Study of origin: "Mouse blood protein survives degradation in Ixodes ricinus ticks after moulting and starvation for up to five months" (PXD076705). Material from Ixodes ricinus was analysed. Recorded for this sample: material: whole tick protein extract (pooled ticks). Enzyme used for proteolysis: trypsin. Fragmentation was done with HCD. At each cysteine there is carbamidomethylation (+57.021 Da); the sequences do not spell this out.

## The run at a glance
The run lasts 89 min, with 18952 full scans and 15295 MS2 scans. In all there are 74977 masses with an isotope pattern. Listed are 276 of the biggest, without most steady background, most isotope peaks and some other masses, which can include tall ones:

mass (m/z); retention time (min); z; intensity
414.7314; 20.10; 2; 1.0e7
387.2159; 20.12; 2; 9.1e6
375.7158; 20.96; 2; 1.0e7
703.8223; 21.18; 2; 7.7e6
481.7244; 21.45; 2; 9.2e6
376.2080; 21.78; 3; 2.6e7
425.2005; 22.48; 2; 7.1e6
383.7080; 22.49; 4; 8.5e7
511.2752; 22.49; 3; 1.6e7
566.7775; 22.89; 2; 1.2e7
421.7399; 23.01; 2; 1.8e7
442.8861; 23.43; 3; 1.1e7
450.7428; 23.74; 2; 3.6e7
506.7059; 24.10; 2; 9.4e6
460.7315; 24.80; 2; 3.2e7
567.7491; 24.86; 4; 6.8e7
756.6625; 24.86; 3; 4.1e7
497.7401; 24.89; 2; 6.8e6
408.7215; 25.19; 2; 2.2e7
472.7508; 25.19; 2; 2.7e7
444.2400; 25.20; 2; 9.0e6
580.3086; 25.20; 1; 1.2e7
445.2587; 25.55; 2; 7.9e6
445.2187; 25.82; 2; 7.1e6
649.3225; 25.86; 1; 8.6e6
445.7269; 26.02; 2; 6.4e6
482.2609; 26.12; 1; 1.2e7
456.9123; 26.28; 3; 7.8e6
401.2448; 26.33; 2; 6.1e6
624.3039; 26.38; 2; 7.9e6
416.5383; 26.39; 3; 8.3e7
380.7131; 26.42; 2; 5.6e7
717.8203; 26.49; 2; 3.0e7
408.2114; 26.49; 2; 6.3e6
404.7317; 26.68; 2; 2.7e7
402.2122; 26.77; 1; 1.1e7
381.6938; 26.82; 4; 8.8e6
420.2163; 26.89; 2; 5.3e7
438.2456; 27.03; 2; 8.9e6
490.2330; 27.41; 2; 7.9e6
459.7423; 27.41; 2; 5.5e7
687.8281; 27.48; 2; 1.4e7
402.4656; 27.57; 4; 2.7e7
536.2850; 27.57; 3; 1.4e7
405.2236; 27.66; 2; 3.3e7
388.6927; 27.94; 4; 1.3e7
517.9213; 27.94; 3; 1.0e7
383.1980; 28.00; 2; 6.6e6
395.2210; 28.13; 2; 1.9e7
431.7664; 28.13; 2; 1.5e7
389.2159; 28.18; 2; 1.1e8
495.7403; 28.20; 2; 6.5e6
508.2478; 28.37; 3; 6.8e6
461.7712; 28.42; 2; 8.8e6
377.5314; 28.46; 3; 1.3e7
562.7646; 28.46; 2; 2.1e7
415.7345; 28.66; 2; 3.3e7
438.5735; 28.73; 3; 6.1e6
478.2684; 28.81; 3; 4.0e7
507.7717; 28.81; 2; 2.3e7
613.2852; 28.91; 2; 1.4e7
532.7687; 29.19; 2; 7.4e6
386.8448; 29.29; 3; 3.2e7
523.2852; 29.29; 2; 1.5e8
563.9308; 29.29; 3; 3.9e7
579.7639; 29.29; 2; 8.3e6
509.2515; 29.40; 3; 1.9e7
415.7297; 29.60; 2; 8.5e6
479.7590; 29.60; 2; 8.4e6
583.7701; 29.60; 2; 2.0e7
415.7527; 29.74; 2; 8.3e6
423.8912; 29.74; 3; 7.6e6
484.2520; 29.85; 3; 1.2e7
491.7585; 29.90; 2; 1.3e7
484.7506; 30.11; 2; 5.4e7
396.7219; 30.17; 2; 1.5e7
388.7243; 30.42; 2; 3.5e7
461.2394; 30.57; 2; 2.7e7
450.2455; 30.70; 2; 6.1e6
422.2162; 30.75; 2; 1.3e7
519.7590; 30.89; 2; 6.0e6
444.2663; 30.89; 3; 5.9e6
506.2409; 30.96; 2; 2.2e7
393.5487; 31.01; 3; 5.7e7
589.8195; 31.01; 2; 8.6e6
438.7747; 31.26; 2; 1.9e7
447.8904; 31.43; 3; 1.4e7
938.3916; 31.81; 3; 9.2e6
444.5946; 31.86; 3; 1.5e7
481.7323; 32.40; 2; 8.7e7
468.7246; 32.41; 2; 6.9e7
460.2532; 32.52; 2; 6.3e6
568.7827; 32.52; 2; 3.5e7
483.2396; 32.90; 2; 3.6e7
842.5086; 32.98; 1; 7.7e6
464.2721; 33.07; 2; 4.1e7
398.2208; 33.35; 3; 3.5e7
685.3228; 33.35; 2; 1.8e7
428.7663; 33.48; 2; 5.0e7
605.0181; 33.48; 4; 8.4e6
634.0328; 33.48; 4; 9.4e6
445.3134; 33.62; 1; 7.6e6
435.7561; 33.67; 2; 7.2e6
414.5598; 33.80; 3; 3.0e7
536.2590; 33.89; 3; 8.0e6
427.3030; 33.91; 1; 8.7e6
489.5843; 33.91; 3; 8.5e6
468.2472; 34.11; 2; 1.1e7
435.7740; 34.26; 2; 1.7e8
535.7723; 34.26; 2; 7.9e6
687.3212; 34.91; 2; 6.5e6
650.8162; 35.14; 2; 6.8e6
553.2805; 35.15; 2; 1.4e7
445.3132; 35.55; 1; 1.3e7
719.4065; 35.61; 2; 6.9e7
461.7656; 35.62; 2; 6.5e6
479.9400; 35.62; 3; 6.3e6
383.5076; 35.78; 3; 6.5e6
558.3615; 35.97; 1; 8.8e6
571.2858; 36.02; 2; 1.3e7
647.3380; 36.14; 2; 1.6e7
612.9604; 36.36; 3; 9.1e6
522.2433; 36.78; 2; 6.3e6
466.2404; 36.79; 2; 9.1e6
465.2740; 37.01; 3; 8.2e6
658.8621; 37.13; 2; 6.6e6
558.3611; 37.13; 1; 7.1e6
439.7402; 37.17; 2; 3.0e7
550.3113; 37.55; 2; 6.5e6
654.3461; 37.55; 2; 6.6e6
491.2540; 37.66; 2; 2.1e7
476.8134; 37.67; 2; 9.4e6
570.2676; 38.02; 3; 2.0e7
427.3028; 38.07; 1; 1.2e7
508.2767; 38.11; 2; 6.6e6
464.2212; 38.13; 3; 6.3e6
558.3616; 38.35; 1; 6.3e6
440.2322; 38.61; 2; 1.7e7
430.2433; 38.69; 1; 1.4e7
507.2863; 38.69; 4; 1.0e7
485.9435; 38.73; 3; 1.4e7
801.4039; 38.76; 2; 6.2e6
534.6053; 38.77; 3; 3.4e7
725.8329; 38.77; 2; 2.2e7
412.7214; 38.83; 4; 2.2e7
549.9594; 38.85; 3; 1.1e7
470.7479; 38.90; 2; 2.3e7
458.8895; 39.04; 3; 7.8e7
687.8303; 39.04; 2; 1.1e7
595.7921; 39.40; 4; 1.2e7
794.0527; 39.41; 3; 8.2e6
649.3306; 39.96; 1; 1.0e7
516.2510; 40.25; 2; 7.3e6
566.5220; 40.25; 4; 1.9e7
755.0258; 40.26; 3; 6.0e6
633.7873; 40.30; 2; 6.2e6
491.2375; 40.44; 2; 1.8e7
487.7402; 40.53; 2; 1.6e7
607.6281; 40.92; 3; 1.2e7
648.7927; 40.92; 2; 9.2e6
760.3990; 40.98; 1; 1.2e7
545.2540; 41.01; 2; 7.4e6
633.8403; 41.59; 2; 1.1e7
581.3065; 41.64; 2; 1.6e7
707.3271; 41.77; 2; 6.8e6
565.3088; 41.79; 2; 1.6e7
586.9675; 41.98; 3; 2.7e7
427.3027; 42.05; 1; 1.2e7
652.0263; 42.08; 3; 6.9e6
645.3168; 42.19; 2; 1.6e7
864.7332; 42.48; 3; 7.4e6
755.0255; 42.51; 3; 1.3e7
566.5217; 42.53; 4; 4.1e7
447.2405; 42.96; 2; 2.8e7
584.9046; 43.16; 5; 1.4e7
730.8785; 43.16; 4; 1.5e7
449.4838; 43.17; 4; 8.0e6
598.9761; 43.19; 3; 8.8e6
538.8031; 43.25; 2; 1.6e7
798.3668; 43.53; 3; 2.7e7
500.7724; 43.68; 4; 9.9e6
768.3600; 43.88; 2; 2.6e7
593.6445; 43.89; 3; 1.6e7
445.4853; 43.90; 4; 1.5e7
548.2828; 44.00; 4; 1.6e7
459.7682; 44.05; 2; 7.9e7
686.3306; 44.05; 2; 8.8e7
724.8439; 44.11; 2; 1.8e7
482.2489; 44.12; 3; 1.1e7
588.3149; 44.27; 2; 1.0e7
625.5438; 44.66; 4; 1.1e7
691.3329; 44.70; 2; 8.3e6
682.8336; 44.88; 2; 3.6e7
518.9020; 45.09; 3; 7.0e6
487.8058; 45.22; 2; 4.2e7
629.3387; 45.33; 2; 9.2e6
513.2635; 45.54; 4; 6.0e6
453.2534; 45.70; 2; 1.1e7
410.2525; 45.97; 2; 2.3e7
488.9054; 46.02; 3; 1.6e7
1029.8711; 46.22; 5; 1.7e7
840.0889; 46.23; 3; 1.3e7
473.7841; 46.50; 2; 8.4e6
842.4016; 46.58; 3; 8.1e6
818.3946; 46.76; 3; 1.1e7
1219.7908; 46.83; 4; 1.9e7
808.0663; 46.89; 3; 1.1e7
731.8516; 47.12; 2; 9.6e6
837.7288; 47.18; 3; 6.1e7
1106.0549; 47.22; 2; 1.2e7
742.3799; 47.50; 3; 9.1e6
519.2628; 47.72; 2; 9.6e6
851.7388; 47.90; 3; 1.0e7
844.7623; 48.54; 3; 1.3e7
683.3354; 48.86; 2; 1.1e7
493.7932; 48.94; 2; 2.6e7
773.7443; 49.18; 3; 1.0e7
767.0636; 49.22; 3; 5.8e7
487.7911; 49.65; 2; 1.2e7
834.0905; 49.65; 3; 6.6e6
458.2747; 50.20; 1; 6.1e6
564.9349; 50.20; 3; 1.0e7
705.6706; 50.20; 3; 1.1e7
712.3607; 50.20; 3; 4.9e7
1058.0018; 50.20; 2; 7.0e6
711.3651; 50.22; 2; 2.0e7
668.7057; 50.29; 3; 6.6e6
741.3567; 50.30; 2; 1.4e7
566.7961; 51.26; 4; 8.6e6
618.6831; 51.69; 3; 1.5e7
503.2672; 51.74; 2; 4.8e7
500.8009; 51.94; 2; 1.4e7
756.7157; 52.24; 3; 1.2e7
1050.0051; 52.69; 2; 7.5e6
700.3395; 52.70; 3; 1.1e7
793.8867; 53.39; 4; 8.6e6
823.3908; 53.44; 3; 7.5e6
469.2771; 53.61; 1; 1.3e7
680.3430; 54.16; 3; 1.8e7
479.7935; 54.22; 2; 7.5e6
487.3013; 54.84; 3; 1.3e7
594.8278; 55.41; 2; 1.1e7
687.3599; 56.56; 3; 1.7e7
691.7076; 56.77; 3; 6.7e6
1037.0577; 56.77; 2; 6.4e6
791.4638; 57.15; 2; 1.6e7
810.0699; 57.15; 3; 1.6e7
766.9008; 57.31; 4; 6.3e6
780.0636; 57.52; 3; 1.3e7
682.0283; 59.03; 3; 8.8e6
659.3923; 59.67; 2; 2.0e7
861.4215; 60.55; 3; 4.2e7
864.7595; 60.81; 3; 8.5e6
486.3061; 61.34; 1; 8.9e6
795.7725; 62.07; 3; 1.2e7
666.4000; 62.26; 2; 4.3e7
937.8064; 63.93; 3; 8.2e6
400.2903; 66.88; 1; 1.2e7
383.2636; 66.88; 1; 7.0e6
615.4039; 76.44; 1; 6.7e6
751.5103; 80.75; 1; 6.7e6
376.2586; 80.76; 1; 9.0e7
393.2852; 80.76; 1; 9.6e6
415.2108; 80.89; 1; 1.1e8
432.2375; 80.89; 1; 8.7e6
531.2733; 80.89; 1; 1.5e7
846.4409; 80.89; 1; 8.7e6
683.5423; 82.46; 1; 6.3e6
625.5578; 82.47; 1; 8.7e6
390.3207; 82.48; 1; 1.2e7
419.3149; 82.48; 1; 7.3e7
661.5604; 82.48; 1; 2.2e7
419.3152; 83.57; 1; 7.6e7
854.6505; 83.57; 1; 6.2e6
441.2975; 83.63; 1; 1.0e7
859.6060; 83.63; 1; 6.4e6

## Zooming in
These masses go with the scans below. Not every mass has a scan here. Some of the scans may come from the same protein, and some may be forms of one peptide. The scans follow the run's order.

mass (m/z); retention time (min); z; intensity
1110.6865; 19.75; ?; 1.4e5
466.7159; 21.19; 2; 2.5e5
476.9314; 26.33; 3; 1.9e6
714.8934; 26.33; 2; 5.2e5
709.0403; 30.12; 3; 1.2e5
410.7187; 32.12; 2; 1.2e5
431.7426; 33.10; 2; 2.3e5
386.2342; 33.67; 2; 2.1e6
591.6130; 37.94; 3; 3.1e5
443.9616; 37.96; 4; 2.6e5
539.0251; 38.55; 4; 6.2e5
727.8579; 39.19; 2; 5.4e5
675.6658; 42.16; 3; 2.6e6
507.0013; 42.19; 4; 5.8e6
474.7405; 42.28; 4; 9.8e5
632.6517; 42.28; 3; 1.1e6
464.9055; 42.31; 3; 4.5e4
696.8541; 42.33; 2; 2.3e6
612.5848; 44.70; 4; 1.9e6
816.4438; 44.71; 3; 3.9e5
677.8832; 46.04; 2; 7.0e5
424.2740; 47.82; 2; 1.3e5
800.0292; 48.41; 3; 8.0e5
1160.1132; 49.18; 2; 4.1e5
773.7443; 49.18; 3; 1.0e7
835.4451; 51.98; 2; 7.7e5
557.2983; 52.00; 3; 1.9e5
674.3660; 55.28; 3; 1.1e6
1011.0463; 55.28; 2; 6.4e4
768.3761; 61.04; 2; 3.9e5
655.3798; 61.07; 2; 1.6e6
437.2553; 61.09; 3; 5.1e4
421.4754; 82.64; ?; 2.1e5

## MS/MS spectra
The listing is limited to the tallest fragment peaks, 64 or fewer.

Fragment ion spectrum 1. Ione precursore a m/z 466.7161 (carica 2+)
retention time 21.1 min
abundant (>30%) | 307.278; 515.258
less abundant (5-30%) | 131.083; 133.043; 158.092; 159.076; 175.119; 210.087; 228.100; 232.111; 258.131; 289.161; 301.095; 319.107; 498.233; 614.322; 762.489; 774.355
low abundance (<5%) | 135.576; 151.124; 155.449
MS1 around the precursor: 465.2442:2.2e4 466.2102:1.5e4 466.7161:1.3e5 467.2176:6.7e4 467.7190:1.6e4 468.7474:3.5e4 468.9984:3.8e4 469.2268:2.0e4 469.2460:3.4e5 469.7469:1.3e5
Possible identities:
  GTCVPENR - 99%
Annotation:
- 175.119: y1 +R
- 289.161: y2 +N
- 515.258: y4 +PE
- 258.131: y4^2
- 614.322: y5 +V
- 774.355: y6 +C
- 159.076: b2 +GT
- 319.107: b3 +C
- 158.092: y1-17
- 498.233: y4-17
- 301.095: b3-18
- 131.083: a2
- 133.043: immonium C(cam)

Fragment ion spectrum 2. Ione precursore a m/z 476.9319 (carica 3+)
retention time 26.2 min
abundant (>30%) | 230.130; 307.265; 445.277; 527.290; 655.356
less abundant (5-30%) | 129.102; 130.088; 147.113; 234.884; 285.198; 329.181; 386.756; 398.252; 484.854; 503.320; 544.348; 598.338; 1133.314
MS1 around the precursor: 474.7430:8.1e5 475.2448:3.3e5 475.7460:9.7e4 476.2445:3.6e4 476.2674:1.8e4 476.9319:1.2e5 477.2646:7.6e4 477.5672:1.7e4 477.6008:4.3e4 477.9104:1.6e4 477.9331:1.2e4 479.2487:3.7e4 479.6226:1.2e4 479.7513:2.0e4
Possible identities:
  RIQEAGTEVVQAK - 99%
Annotation:
- 147.113: y1 +K
- 445.277: y4 +VQA
- 544.348: y5 +V
- 398.252: b3 +RIQ
- 527.290: b4 +E
- 598.338: b5 +A
- 655.356: b6 +G
- 129.102: y1-18
- 130.088: y1-17
- 329.181: y3-17

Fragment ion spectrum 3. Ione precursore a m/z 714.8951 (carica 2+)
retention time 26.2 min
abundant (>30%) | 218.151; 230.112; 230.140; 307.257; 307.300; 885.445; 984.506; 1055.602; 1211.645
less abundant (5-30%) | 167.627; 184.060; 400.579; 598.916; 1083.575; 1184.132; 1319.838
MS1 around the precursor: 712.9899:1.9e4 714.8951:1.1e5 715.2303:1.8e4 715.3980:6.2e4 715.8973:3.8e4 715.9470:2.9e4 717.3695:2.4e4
Possible identities:
  RIQEAGTEVVQAK - 90%
Annotation:
- 218.151: y2 +AK
- 885.445: b8
- 984.506: b9 +V
- 1083.575: b10 +V
- 1211.645: b11 +Q
- 230.112: int AGT

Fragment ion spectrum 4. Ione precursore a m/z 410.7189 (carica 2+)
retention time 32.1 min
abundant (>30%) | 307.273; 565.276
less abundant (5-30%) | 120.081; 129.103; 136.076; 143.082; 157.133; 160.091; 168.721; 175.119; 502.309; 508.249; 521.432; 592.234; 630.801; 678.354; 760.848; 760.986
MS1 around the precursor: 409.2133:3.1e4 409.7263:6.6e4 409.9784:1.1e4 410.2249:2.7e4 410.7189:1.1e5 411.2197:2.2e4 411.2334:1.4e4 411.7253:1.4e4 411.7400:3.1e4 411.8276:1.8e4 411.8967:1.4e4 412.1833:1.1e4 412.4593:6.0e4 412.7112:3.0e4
Possible identities:
  AALGFGER - 90%
Annotation:
- 175.119: y1 +R
- 508.249: y4 +FGE
- 565.276: y5 +G
- 678.354: y6 +L
- 143.082: b2 +AA
- 120.081: immonium F

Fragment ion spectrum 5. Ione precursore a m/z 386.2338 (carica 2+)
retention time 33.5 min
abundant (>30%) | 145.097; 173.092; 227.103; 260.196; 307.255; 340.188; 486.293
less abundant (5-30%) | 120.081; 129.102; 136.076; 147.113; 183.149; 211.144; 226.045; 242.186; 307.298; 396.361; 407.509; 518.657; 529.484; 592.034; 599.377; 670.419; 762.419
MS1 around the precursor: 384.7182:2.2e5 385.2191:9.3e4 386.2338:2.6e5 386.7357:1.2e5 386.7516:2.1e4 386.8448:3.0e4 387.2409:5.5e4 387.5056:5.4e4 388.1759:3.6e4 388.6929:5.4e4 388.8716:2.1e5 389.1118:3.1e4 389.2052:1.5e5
Possible identities:
  TALPELK - 99%
Annotation:
- 147.113: y1 +K
- 260.196: y2 +L
- 486.293: y4 +PE
- 599.377: y5 +L
- 670.419: y6 +A
- 173.092: b2 +TA
- 129.102: y1-18
- 242.186: y2-18
- 145.097: a2
- 183.149: int LP-28
- 211.144: int LP
- 227.103: int PE
- 340.188: int LPE

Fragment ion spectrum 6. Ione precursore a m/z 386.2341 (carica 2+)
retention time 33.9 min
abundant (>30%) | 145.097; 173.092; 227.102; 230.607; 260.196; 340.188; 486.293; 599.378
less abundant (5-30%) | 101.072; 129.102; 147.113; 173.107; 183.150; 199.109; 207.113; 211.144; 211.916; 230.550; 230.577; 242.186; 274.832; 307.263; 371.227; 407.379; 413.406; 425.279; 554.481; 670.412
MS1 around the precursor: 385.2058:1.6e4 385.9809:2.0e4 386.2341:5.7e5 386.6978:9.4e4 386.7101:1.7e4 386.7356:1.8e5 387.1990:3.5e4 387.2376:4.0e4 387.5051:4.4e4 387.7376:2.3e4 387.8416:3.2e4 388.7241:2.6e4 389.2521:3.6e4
Same precursor as scan 5 and at about the same time. Shared peaks include scan 5's b2, y1, y2, y4, y5 and y6.
Possible identities:
  TALPELK - 99%
Annotation:
- 147.113: y1 +K
- 260.196: y2 +L
- 486.293: y4 +PE
- 599.378: y5 +L
- 670.412: y6 +A
- 173.092: b2 +TA
- 129.102: y1-18
- 242.186: y2-18
- 371.227: y3-18
- 145.097: a2
- 183.150: int LP-28
- 199.109: int PE-28
- 211.144: int LP
- 227.102: int PE
- 340.188: int LPE

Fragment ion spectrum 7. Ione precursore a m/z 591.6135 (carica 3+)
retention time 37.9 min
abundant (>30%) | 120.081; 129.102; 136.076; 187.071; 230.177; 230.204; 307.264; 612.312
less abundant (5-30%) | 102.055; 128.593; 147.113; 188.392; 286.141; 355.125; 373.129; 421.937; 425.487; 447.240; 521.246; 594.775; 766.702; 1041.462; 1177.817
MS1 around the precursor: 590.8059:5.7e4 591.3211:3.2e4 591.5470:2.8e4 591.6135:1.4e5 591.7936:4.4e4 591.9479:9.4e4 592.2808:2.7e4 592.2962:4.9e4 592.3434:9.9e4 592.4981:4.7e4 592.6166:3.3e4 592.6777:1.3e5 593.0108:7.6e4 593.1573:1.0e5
Possible identities:
  EGGEVLFGGIDHDHYK - 90%
Annotation:
- 147.113: y1 +K
- 447.240: y3 +HY
- 1041.462: y9
- 521.246: y9^2
- 594.775: y10^2 +F
- 187.071: b2 +EG
- 373.129: b4 +GE
- 129.102: y1-18
- 355.125: b4-18
- 102.055: a1
- 286.141: int GEV
- 120.081: immonium F
- 136.076: immonium Y

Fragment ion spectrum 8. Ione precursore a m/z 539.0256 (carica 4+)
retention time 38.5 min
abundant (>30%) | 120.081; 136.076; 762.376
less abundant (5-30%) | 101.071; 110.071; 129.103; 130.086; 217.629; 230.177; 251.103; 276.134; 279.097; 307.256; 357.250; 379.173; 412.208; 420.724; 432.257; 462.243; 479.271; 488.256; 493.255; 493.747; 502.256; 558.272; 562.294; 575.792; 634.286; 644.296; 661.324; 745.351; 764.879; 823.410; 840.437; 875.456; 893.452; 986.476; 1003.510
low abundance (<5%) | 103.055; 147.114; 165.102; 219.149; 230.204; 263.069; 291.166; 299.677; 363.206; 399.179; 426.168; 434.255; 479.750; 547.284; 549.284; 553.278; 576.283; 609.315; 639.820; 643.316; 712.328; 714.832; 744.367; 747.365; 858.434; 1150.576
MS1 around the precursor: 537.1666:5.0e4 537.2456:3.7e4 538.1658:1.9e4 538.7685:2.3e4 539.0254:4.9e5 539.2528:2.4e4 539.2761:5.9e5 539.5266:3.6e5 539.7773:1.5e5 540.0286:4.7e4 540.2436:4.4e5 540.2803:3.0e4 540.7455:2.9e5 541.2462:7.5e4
Possible identities:
  KVNHFVDYFQLTNDREK - 99%
Annotation:
- 147.114: y1 +K
- 432.257: y3 +RE
- 547.284: y4 +D
- 661.324: y5 +N
- 762.376: y6 +T
- 875.456: y7 +L
- 714.832: y11^2
- 479.271: b4
- 363.206: b6^2 +FV
- 840.437: b7 +D
- 420.724: b7^2
- 1003.510: b8 +Y
- 502.256: b8^2
- 1150.576: b9 +F
- 575.792: b9^2
- 639.820: b10^2 +Q
- 129.103: y1-18
- 130.086: y1-17
- 643.316: y5-18
- 644.296: y5-17
- 744.367: y6-18
- 745.351: y6-17
- 858.434: y7-17
- 462.243: b4-17
- 609.315: b5-17
- 823.410: b7-17
- 412.208: b7-17^2
- 986.476: b8-17
- 493.255: b8-18^2
- 493.747: b8-17^2
- 251.103: int DY-28
- 276.134: int FQ
- 279.097: int DY
- 399.179: int NHF
- 426.168: int DYF
- 101.071: immonium Q
- 110.071: immonium H
- 120.081: immonium F
- 136.076: immonium Y

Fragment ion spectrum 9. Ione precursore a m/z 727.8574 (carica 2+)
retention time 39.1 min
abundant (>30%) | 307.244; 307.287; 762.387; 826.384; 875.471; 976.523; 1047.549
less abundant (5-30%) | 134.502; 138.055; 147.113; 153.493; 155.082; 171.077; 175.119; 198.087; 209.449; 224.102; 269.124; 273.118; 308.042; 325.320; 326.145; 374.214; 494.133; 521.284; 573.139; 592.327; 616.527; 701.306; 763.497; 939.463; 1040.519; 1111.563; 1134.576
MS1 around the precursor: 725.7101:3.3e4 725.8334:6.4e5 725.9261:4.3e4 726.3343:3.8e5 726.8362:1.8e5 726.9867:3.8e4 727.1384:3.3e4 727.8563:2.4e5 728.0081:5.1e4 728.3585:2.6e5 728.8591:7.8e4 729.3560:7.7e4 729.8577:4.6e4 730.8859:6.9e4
Possible identities:
  AGAGSATLSM[+15.9949]AFAGAR - 99%
Annotation:
- 175.119: y1 +R
- 374.214: y4 +AGA
- 521.284: y5 +F
- 592.327: y6 +A
- 826.384: y8 +SM[+15.9949]
- 939.463: y9 +L
- 1040.519: y10 +T
- 1111.563: y11 +A
- 762.387: y8-64
- 875.471: y9-64
- 976.523: y10-64
- 326.145: b5-18
- 273.118: int GAGS

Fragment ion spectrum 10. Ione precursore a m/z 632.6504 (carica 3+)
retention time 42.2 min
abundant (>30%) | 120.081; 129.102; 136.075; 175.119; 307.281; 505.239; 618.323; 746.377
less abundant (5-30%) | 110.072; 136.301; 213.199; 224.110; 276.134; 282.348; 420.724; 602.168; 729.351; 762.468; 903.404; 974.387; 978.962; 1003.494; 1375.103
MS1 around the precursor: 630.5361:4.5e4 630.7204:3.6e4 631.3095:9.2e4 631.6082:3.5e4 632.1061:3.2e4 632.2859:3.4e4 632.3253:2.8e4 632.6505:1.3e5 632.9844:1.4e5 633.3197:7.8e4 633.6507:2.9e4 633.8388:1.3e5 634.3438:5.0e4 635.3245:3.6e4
Against scan 8, the neutral mass is about 257.14 Da lighter. The peaks in common include scan 8's b7^2 and b8. Moved by the same mass: that scan's y6 to 505.239 (y4 here), y7 to 618.323 (y5 here).
Possible identities:
  KVNHFVDYFQLTNDR - 90%
Annotation:
- 175.119: y1 +R
- 505.239: y4 +TND
- 618.323: y5 +L
- 746.377: y6 +Q
- 420.724: b7^2
- 1003.494: b8 +Y
- 729.351: y6-17
- 276.134: int FQ
- 110.072: immonium H
- 120.081: immonium F
- 136.075: immonium Y

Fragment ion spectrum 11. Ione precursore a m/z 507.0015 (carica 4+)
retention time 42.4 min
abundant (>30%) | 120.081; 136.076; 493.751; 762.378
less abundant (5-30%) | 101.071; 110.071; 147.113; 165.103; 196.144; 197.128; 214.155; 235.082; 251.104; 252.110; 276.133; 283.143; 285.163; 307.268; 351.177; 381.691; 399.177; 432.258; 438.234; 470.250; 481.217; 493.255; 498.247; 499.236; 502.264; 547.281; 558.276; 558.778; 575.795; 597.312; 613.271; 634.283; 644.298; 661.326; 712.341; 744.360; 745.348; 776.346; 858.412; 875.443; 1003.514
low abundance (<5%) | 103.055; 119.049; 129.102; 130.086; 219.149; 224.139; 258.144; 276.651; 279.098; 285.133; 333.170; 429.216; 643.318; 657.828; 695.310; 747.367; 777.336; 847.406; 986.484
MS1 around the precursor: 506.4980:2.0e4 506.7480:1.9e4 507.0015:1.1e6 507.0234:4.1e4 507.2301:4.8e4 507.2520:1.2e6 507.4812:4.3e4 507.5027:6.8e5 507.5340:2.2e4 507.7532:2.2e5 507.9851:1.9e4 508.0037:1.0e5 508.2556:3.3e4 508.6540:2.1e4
Against scan 8, this peptide measures about 128.10 Da lighter. Recurring here: that scan's y1, y3, y4, y5 and y6. Shifted by that mass: that scan's b4 to 351.177 (b3 here), b7 to 712.341 (b6 here).
Possible identities:
  VNHFVDYFQLTNDREK - 99%
Annotation:
- 147.113: y1 +K
- 432.258: y3 +RE
- 547.281: y4 +D
- 661.326: y5 +N
- 762.378: y6 +T
- 381.691: y6^2
- 438.234: y7^2 +L
- 1003.514: y8 +Q
- 502.264: y8^2
- 575.795: y9^2 +F
- 351.177: b3 +VNH
- 498.247: b4 +F
- 597.312: b5 +V
- 712.341: b6 +D
- 129.102: y1-18
- 130.086: y1-17
- 258.144: y2-18
- 643.318: y5-18
- 644.298: y5-17
- 744.360: y6-18
- 745.348: y6-17
- 986.484: y8-17
- 493.255: y8-18^2
- 493.751: y8-17^2
- 333.170: b3-18
- 481.217: b4-17
- 695.310: b6-17
- 470.250: a4
- 251.104: int DY-28
- 252.110: int NH
- 276.133: int FQ
- 279.098: int DY
- 285.133: int HF
- 399.177: int NHF
- 101.071: immonium Q
- 110.071: immonium H
- 120.081: immonium F
- 136.076: immonium Y

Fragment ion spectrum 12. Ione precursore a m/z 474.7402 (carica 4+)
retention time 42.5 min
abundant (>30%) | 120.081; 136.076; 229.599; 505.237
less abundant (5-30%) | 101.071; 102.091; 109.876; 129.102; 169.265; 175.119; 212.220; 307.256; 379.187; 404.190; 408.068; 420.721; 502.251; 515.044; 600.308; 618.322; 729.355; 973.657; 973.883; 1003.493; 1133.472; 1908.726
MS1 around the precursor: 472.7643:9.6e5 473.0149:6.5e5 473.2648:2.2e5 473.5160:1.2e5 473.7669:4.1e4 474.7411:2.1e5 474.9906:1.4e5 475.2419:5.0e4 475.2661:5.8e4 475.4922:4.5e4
The same neutral mass as scan 10, at another charge and at about the same time. Recurring here: scan 10's b7^2, b8, y1, y4 and y5.
Possible identities:
  KVNHFVDYFQLTNDR - 90%
Annotation:
- 175.119: y1 +R
- 404.190: y3 +ND
- 505.237: y4 +T
- 618.322: y5 +L
- 420.721: b7^2
- 1003.493: b8 +Y
- 502.251: b8^2
- 600.308: y5-18
- 729.355: y6-17
- 101.071: immonium Q
- 120.081: immonium F
- 136.076: immonium Y

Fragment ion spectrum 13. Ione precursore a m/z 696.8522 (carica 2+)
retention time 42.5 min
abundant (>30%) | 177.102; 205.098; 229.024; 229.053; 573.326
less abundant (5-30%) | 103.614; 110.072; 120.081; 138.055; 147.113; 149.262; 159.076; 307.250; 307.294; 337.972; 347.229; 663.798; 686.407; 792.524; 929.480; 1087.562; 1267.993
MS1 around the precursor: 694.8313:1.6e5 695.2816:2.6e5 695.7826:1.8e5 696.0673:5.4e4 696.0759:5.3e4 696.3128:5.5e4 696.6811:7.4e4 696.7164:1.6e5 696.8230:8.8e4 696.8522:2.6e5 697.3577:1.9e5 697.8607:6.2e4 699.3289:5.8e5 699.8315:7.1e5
Possible identities:
  GFTGTDQLPESLK - 99%
Annotation:
- 147.113: y1 +K
- 347.229: y3 +SL
- 573.326: y5 +PE
- 686.407: y6 +L
- 1087.562: y10
- 205.098: b2 +GF
- 177.102: a2
- 159.076: int TG
- 120.081: immonium F

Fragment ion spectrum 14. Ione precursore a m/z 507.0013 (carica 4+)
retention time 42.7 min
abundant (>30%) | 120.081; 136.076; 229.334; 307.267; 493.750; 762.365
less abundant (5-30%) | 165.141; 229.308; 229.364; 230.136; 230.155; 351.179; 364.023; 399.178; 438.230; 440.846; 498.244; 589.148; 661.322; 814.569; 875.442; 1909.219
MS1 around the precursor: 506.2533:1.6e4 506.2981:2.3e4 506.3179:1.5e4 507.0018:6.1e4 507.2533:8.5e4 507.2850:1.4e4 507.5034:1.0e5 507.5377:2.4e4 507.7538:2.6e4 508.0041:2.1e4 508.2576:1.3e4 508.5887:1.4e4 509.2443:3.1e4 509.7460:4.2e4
Same precursor as scan 11 and at about the same time. The peaks in common include that scan's b3, b4, y5, y6 and y7^2.
Possible identities:
  VNHFVDYFQLTNDREK - 90%
Annotation:
- 661.322: y5
- 762.365: y6 +T
- 875.442: y7 +L
- 438.230: y7^2
- 351.179: b3 +VNH
- 498.244: b4 +F
- 493.750: y8-17^2
- 399.178: int NHF
- 120.081: immonium F
- 136.076: immonium Y

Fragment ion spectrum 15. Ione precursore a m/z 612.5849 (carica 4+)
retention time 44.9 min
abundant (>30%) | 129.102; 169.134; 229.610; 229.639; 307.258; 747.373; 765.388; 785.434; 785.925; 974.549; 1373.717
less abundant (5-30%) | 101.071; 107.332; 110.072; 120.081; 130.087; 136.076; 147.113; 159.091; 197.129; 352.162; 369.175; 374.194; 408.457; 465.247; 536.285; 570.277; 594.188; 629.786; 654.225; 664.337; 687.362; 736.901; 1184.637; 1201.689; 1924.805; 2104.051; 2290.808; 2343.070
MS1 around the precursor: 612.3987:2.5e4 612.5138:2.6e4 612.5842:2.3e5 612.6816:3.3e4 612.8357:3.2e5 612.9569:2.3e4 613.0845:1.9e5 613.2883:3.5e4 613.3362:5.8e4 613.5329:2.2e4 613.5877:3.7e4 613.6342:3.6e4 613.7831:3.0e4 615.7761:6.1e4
Possible identities:
  VDHLAQTLPVGDQVETLQDLKK - 99%
Annotation:
- 147.113: y1 +K
- 974.549: y8
- 1201.689: y10 +QV
- 1373.717: y12 +GD
- 687.362: y12^2
- 736.901: y13^2 +V
- 785.434: y14^2 +P
- 352.162: b3 +VDH
- 465.247: b4 +L
- 536.285: b5 +A
- 664.337: b6 +Q
- 765.388: b7 +T
- 129.102: y1-18
- 130.087: y1-17
- 1184.637: y10-17
- 747.373: b7-18
- 374.194: b7-18^2
- 169.134: int PV-28
- 197.129: int PV
- 369.175: int PVGD
- 101.071: immonium Q
- 110.072: immonium H

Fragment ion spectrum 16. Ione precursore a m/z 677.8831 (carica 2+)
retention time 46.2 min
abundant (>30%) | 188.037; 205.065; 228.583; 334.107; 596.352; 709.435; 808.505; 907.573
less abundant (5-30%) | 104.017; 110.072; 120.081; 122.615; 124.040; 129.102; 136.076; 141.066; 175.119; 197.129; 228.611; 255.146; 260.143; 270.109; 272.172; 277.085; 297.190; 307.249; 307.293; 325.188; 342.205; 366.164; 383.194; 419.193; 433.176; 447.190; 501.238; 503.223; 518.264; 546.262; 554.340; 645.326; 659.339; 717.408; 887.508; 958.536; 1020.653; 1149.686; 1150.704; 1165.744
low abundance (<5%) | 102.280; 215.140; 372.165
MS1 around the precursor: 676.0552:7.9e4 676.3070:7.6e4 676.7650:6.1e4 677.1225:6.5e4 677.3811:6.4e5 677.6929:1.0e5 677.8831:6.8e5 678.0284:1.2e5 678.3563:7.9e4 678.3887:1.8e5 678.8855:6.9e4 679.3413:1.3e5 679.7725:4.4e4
Possible identities:
  GM[+15.9949]EIVVIPAGVPR via the M+1 peak - 99%
Annotation:
- 175.119: y1 +R
- 272.172: y2 +P
- 596.352: y6
- 709.435: y7 +I
- 808.505: y8 +V
- 907.573: y9 +V
- 1020.653: y10 +I
- 205.065: b2 +GM[+15.9949]
- 334.107: b3 +E
- 447.190: b4 +I
- 546.262: b5 +V
- 645.326: b6 +V
- 255.146: y2-17
- 141.066: b2-64
- 270.109: b3-64
- 383.194: b4-64
- 419.193: a4
- 518.264: a5
- 197.129: int VP
- 277.085: int M[+15.9949]E
- 325.188: int PAGV
- 342.205: int EIV

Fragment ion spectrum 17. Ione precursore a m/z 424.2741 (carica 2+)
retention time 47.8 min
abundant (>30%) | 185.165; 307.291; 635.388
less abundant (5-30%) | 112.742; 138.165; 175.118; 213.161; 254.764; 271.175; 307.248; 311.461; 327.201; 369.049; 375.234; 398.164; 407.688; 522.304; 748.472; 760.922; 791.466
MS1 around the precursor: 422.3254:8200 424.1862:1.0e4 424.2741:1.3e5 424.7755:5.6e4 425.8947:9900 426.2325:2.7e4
Possible identities:
  VLLFSLR - 99%
Annotation:
- 175.118: y1 +R
- 375.234: y3 +SL
- 522.304: y4 +F
- 635.388: y5 +L
- 748.472: y6 +L
- 213.161: b2 +VL
- 271.175: y2-17
- 185.165: a2

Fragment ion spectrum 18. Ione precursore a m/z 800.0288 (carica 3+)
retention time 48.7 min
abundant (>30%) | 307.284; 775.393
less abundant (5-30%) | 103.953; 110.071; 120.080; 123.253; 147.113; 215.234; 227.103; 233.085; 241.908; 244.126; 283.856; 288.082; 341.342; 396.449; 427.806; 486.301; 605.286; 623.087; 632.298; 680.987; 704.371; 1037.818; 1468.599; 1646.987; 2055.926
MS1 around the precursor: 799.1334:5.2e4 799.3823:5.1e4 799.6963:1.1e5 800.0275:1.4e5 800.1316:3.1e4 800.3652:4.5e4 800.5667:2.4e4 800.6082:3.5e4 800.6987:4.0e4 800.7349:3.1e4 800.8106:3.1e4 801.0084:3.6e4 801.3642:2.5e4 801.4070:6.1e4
Possible identities: unassigned

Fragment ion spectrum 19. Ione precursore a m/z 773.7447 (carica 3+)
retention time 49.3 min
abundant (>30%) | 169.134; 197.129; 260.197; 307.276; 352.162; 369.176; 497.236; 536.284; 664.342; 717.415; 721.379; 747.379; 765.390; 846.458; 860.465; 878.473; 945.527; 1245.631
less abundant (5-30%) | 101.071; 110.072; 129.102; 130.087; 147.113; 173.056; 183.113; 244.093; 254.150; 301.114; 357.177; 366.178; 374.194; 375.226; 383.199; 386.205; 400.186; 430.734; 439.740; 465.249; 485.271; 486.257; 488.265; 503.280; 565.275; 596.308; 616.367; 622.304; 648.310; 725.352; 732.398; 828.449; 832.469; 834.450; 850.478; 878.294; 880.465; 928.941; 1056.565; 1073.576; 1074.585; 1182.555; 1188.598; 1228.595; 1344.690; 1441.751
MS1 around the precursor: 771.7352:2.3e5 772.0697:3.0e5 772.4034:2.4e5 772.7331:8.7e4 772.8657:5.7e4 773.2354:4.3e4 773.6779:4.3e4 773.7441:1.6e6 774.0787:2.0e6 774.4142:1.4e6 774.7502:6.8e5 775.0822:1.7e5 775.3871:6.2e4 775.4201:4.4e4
Relative to scan 15, this peptide measures about 128.10 Da lighter. Shared peaks include scan 15's b3, b4, b5, b6, b7 and y1. Moved by the same mass, divided by the ion's charge: scan 15's y8 to 846.458 (y7 here), y10 to 1073.576 (y9 here), y12 to 1245.631 (y11 here), y14^2 to 721.379 (y13^2 here).
Possible identities:
  VDHLAQTLPVGDQVETLQDLK - 99%
Annotation:
- 147.113: y1 +K
- 260.197: y2 +L
- 375.226: y3 +D
- 503.280: y4 +Q
- 616.367: y5 +L
- 717.415: y6 +T
- 846.458: y7 +E
- 945.527: y8 +V
- 1073.576: y9 +Q
- 1245.631: y11 +GD
- 1344.690: y12 +V
- 1441.751: y13 +P
- 721.379: y13^2
- 828.449: y15^2 +TL
- 352.162: b3 +VDH
- 465.249: b4 +L
- 536.284: b5 +A
- 664.342: b6 +Q
- 765.390: b7 +T
- 383.199: b7^2
- 878.473: b8 +L
- 439.740: b8^2
- 488.265: b9^2 +P
- 1074.585: b10 +V
- 129.102: y1-18
- 130.087: y1-17
- 485.271: y4-18
- 486.257: y4-17
- 1228.595: y11-17
- 747.379: b7-18
- 374.194: b7-18^2
- 860.465: b8-18
- 430.734: b8-18^2
- 850.478: a8
- 169.134: int PV-28
- 173.056: int GD
- 197.129: int PV
- 244.093: int DQ
- 254.150: int PVG
- 301.114: int GDQ
- 357.177: int QVE
- 366.178: int DHL
- 369.176: int PVGD
- 400.186: int VGDQ
- 497.236: int PVGDQ
- 596.308: int PVGDQV
- 101.071: immonium Q
- 110.072: immonium H

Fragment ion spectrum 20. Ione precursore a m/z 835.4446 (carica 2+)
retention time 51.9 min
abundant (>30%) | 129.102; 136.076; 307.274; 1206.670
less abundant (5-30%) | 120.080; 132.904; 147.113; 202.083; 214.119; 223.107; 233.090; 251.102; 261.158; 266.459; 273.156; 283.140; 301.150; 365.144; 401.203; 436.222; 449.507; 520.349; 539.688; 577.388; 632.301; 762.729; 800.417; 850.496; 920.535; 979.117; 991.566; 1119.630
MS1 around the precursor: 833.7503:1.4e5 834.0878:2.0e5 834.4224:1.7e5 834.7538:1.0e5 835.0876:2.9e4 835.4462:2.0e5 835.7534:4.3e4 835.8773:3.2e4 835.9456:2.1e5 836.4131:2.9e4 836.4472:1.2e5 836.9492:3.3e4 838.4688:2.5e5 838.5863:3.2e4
Possible identities:
  YSGGVSGAAASEILFIK - 99%
Annotation:
- 147.113: y1 +K
- 520.349: y4 +LFI
- 920.535: y8
- 991.566: y9 +A
- 1119.630: y11 +GA
- 1206.670: y12 +S
- 251.102: b2 +YS
- 365.144: b4 +GG
- 129.102: y1-18
- 233.090: b2-18
- 223.107: a2
- 202.083: int SGG
- 214.119: int GGV
- 261.158: int LF
- 301.150: int SGGV
- 401.203: int ASEI
- 120.080: immonium F
- 136.076: immonium Y

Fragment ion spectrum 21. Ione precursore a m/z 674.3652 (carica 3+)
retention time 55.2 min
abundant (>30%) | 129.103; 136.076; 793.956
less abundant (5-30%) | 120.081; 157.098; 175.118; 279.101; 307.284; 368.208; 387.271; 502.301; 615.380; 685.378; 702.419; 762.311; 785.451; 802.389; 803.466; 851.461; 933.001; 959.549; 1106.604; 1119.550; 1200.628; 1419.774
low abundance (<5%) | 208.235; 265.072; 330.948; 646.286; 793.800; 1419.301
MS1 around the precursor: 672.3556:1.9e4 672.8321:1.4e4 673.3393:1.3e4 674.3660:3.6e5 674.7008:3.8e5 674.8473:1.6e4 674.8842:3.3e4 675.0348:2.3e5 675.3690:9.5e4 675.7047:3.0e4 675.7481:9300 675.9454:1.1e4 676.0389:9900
Possible identities:
  GVYDPNRIFGVTSLDIVR - 99%
Annotation:
- 175.118: y1 +R
- 387.271: y3 +IV
- 502.301: y4 +D
- 615.380: y5 +L
- 702.419: y6 +S
- 803.466: y7 +T
- 959.549: y9 +GV
- 1106.604: y10 +F
- 793.956: y14^2
- 851.461: y15^2 +D
- 933.001: y16^2 +Y
- 157.098: b2 +GV
- 646.286: b6
- 802.389: b7 +R
- 1119.550: b10 +IFG
- 685.378: y6-17
- 785.451: y7-18
- 1200.628: b11-18
- 129.103: a2
- 368.208: int PNR
- 120.081: immonium F
- 136.076: immonium Y

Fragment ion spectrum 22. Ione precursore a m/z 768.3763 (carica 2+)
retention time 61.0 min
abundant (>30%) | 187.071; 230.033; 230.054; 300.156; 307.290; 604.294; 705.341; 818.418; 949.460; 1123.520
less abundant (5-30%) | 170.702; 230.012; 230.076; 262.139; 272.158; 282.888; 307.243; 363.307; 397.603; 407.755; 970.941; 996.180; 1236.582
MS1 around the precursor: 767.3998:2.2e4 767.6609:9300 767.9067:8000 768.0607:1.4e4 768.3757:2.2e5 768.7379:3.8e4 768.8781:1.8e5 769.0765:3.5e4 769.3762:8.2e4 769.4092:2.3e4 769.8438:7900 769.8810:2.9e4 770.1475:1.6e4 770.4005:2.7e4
Possible identities:
  DALIQQYNNNTNK - 70%
  something else - 30%
Annotation:
- 1123.520: y9
- 1236.582: y10 +I
- 187.071: b2 +DA
- 300.156: b3 +L
- 272.158: a3

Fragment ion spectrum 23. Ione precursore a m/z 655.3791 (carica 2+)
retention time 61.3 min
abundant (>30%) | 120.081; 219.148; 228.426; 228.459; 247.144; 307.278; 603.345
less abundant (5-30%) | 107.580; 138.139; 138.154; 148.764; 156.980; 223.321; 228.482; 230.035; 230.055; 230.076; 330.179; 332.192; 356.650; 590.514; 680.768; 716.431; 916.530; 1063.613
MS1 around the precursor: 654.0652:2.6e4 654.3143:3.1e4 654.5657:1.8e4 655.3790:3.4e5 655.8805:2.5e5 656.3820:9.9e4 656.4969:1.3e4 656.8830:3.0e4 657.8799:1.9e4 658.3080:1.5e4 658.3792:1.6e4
Possible identities:
  FVFSLISALQGK - 90%
Annotation:
- 332.192: y3 +QGK
- 603.345: y6 +SAL
- 716.431: y7 +I
- 1063.613: y10 +FSL
- 247.144: b2 +FV
- 219.148: a2
- 120.081: immonium F

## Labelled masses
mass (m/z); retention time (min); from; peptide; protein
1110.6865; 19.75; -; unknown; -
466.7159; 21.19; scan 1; GTCVPENR; Putative basic tail protein (A0A0K8RH20)
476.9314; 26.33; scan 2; RIQEAGTEVVQAK; Malate dehydrogenase, mitochondrial (A0A131Y2D8)
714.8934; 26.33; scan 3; RIQEAGTEVVQAK; Malate dehydrogenase, mitochondrial (A0A131Y2D8)
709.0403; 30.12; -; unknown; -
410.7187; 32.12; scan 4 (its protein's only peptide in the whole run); AALGFGER; Putative serine carboxypeptidase (A0A0K8R428) (rests on one peptide)
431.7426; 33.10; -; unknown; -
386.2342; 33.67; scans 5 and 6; TALPELK; Malate dehydrogenase, mitochondrial (A0A131Y2D8)
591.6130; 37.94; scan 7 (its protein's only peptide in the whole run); EGGEVLFGGIDHDHYK; Putative cathepsin d (V5HCK7) (rests on one peptide)
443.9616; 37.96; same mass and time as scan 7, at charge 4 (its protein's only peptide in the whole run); EGGEVLFGGIDHDHYK; Putative cathepsin d (V5HCK7) (rests on one peptide)
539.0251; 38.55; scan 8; KVNHFVDYFQLTNDREK; Putative vitellogenin (A0A6B0VFW3)
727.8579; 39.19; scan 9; AGAGSATLSM[+15.9949]AFAGAR; Malate dehydrogenase, mitochondrial (A0A131Y2D8)
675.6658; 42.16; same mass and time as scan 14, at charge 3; VNHFVDYFQLTNDREK; Putative vitellogenin (A0A6B0VFW3)
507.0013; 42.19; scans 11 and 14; VNHFVDYFQLTNDREK; Putative vitellogenin (A0A6B0VFW3)
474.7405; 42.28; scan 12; KVNHFVDYFQLTNDR; Putative vitellogenin (A0A6B0VFW3)
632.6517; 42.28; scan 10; KVNHFVDYFQLTNDR; Putative vitellogenin (A0A6B0VFW3)
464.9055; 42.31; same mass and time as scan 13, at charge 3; GFTGTDQLPESLK; Malate dehydrogenase, mitochondrial (A0A131Y2D8)
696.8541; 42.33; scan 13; GFTGTDQLPESLK; Malate dehydrogenase, mitochondrial (A0A131Y2D8)
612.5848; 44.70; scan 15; VDHLAQTLPVGDQVETLQDLKK; Putative vitellogenin (A0A6B0VFW3)
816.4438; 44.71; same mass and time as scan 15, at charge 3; VDHLAQTLPVGDQVETLQDLKK; Putative vitellogenin (A0A6B0VFW3)
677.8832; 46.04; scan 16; GM[+15.9949]EIVVIPAGVPR via the M+1 peak; Malate dehydrogenase, mitochondrial (A0A131Y2D8)
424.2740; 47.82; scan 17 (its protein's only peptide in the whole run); VLLFSLR; Putative conserved secreted protein (A0A6B0V3F6) (rests on one peptide)
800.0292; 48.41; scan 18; unknown; -
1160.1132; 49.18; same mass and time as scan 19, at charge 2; VDHLAQTLPVGDQVETLQDLK; Putative vitellogenin (A0A6B0VFW3)
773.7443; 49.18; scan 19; VDHLAQTLPVGDQVETLQDLK; Putative vitellogenin (A0A6B0VFW3)
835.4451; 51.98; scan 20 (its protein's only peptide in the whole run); YSGGVSGAAASEILFIK; Fructose-bisphosphate aldolase (A0A0K8RK68) (rests on one peptide)
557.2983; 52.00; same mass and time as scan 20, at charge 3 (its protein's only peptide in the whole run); YSGGVSGAAASEILFIK; Fructose-bisphosphate aldolase (A0A0K8RK68) (rests on one peptide)
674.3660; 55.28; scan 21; GVYDPNRIFGVTSLDIVR; Malate dehydrogenase, mitochondrial (A0A131Y2D8)
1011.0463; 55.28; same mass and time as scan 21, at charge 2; GVYDPNRIFGVTSLDIVR; Malate dehydrogenase, mitochondrial (A0A131Y2D8)
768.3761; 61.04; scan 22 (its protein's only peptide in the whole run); DALIQQYNNNTNK (uncertain); Putative metalloprotease (A0A0K8R5S2), if the peptide is right (rests on one peptide)
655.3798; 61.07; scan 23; FVFSLISALQGK; Malate dehydrogenase, mitochondrial (A0A131Y2D8)
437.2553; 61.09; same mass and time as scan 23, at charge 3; FVFSLISALQGK; Malate dehydrogenase, mitochondrial (A0A131Y2D8)
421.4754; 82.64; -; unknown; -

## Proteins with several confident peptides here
- Scans 2, 3, 5, 6, 9, 13, 16, 21 and 23: 7 peptides of Malate dehydrogenase, mitochondrial (A0A131Y2D8). These scans cover residues 83-108, 163-180, 233-273 and 322-328 of its 340 residues.
- Scans 8, 10, 11, 12, 14, 15 and 19: 5 peptides of Putative vitellogenin (A0A6B0VFW3). These scans cover residues 281-318 of its 1537 residues.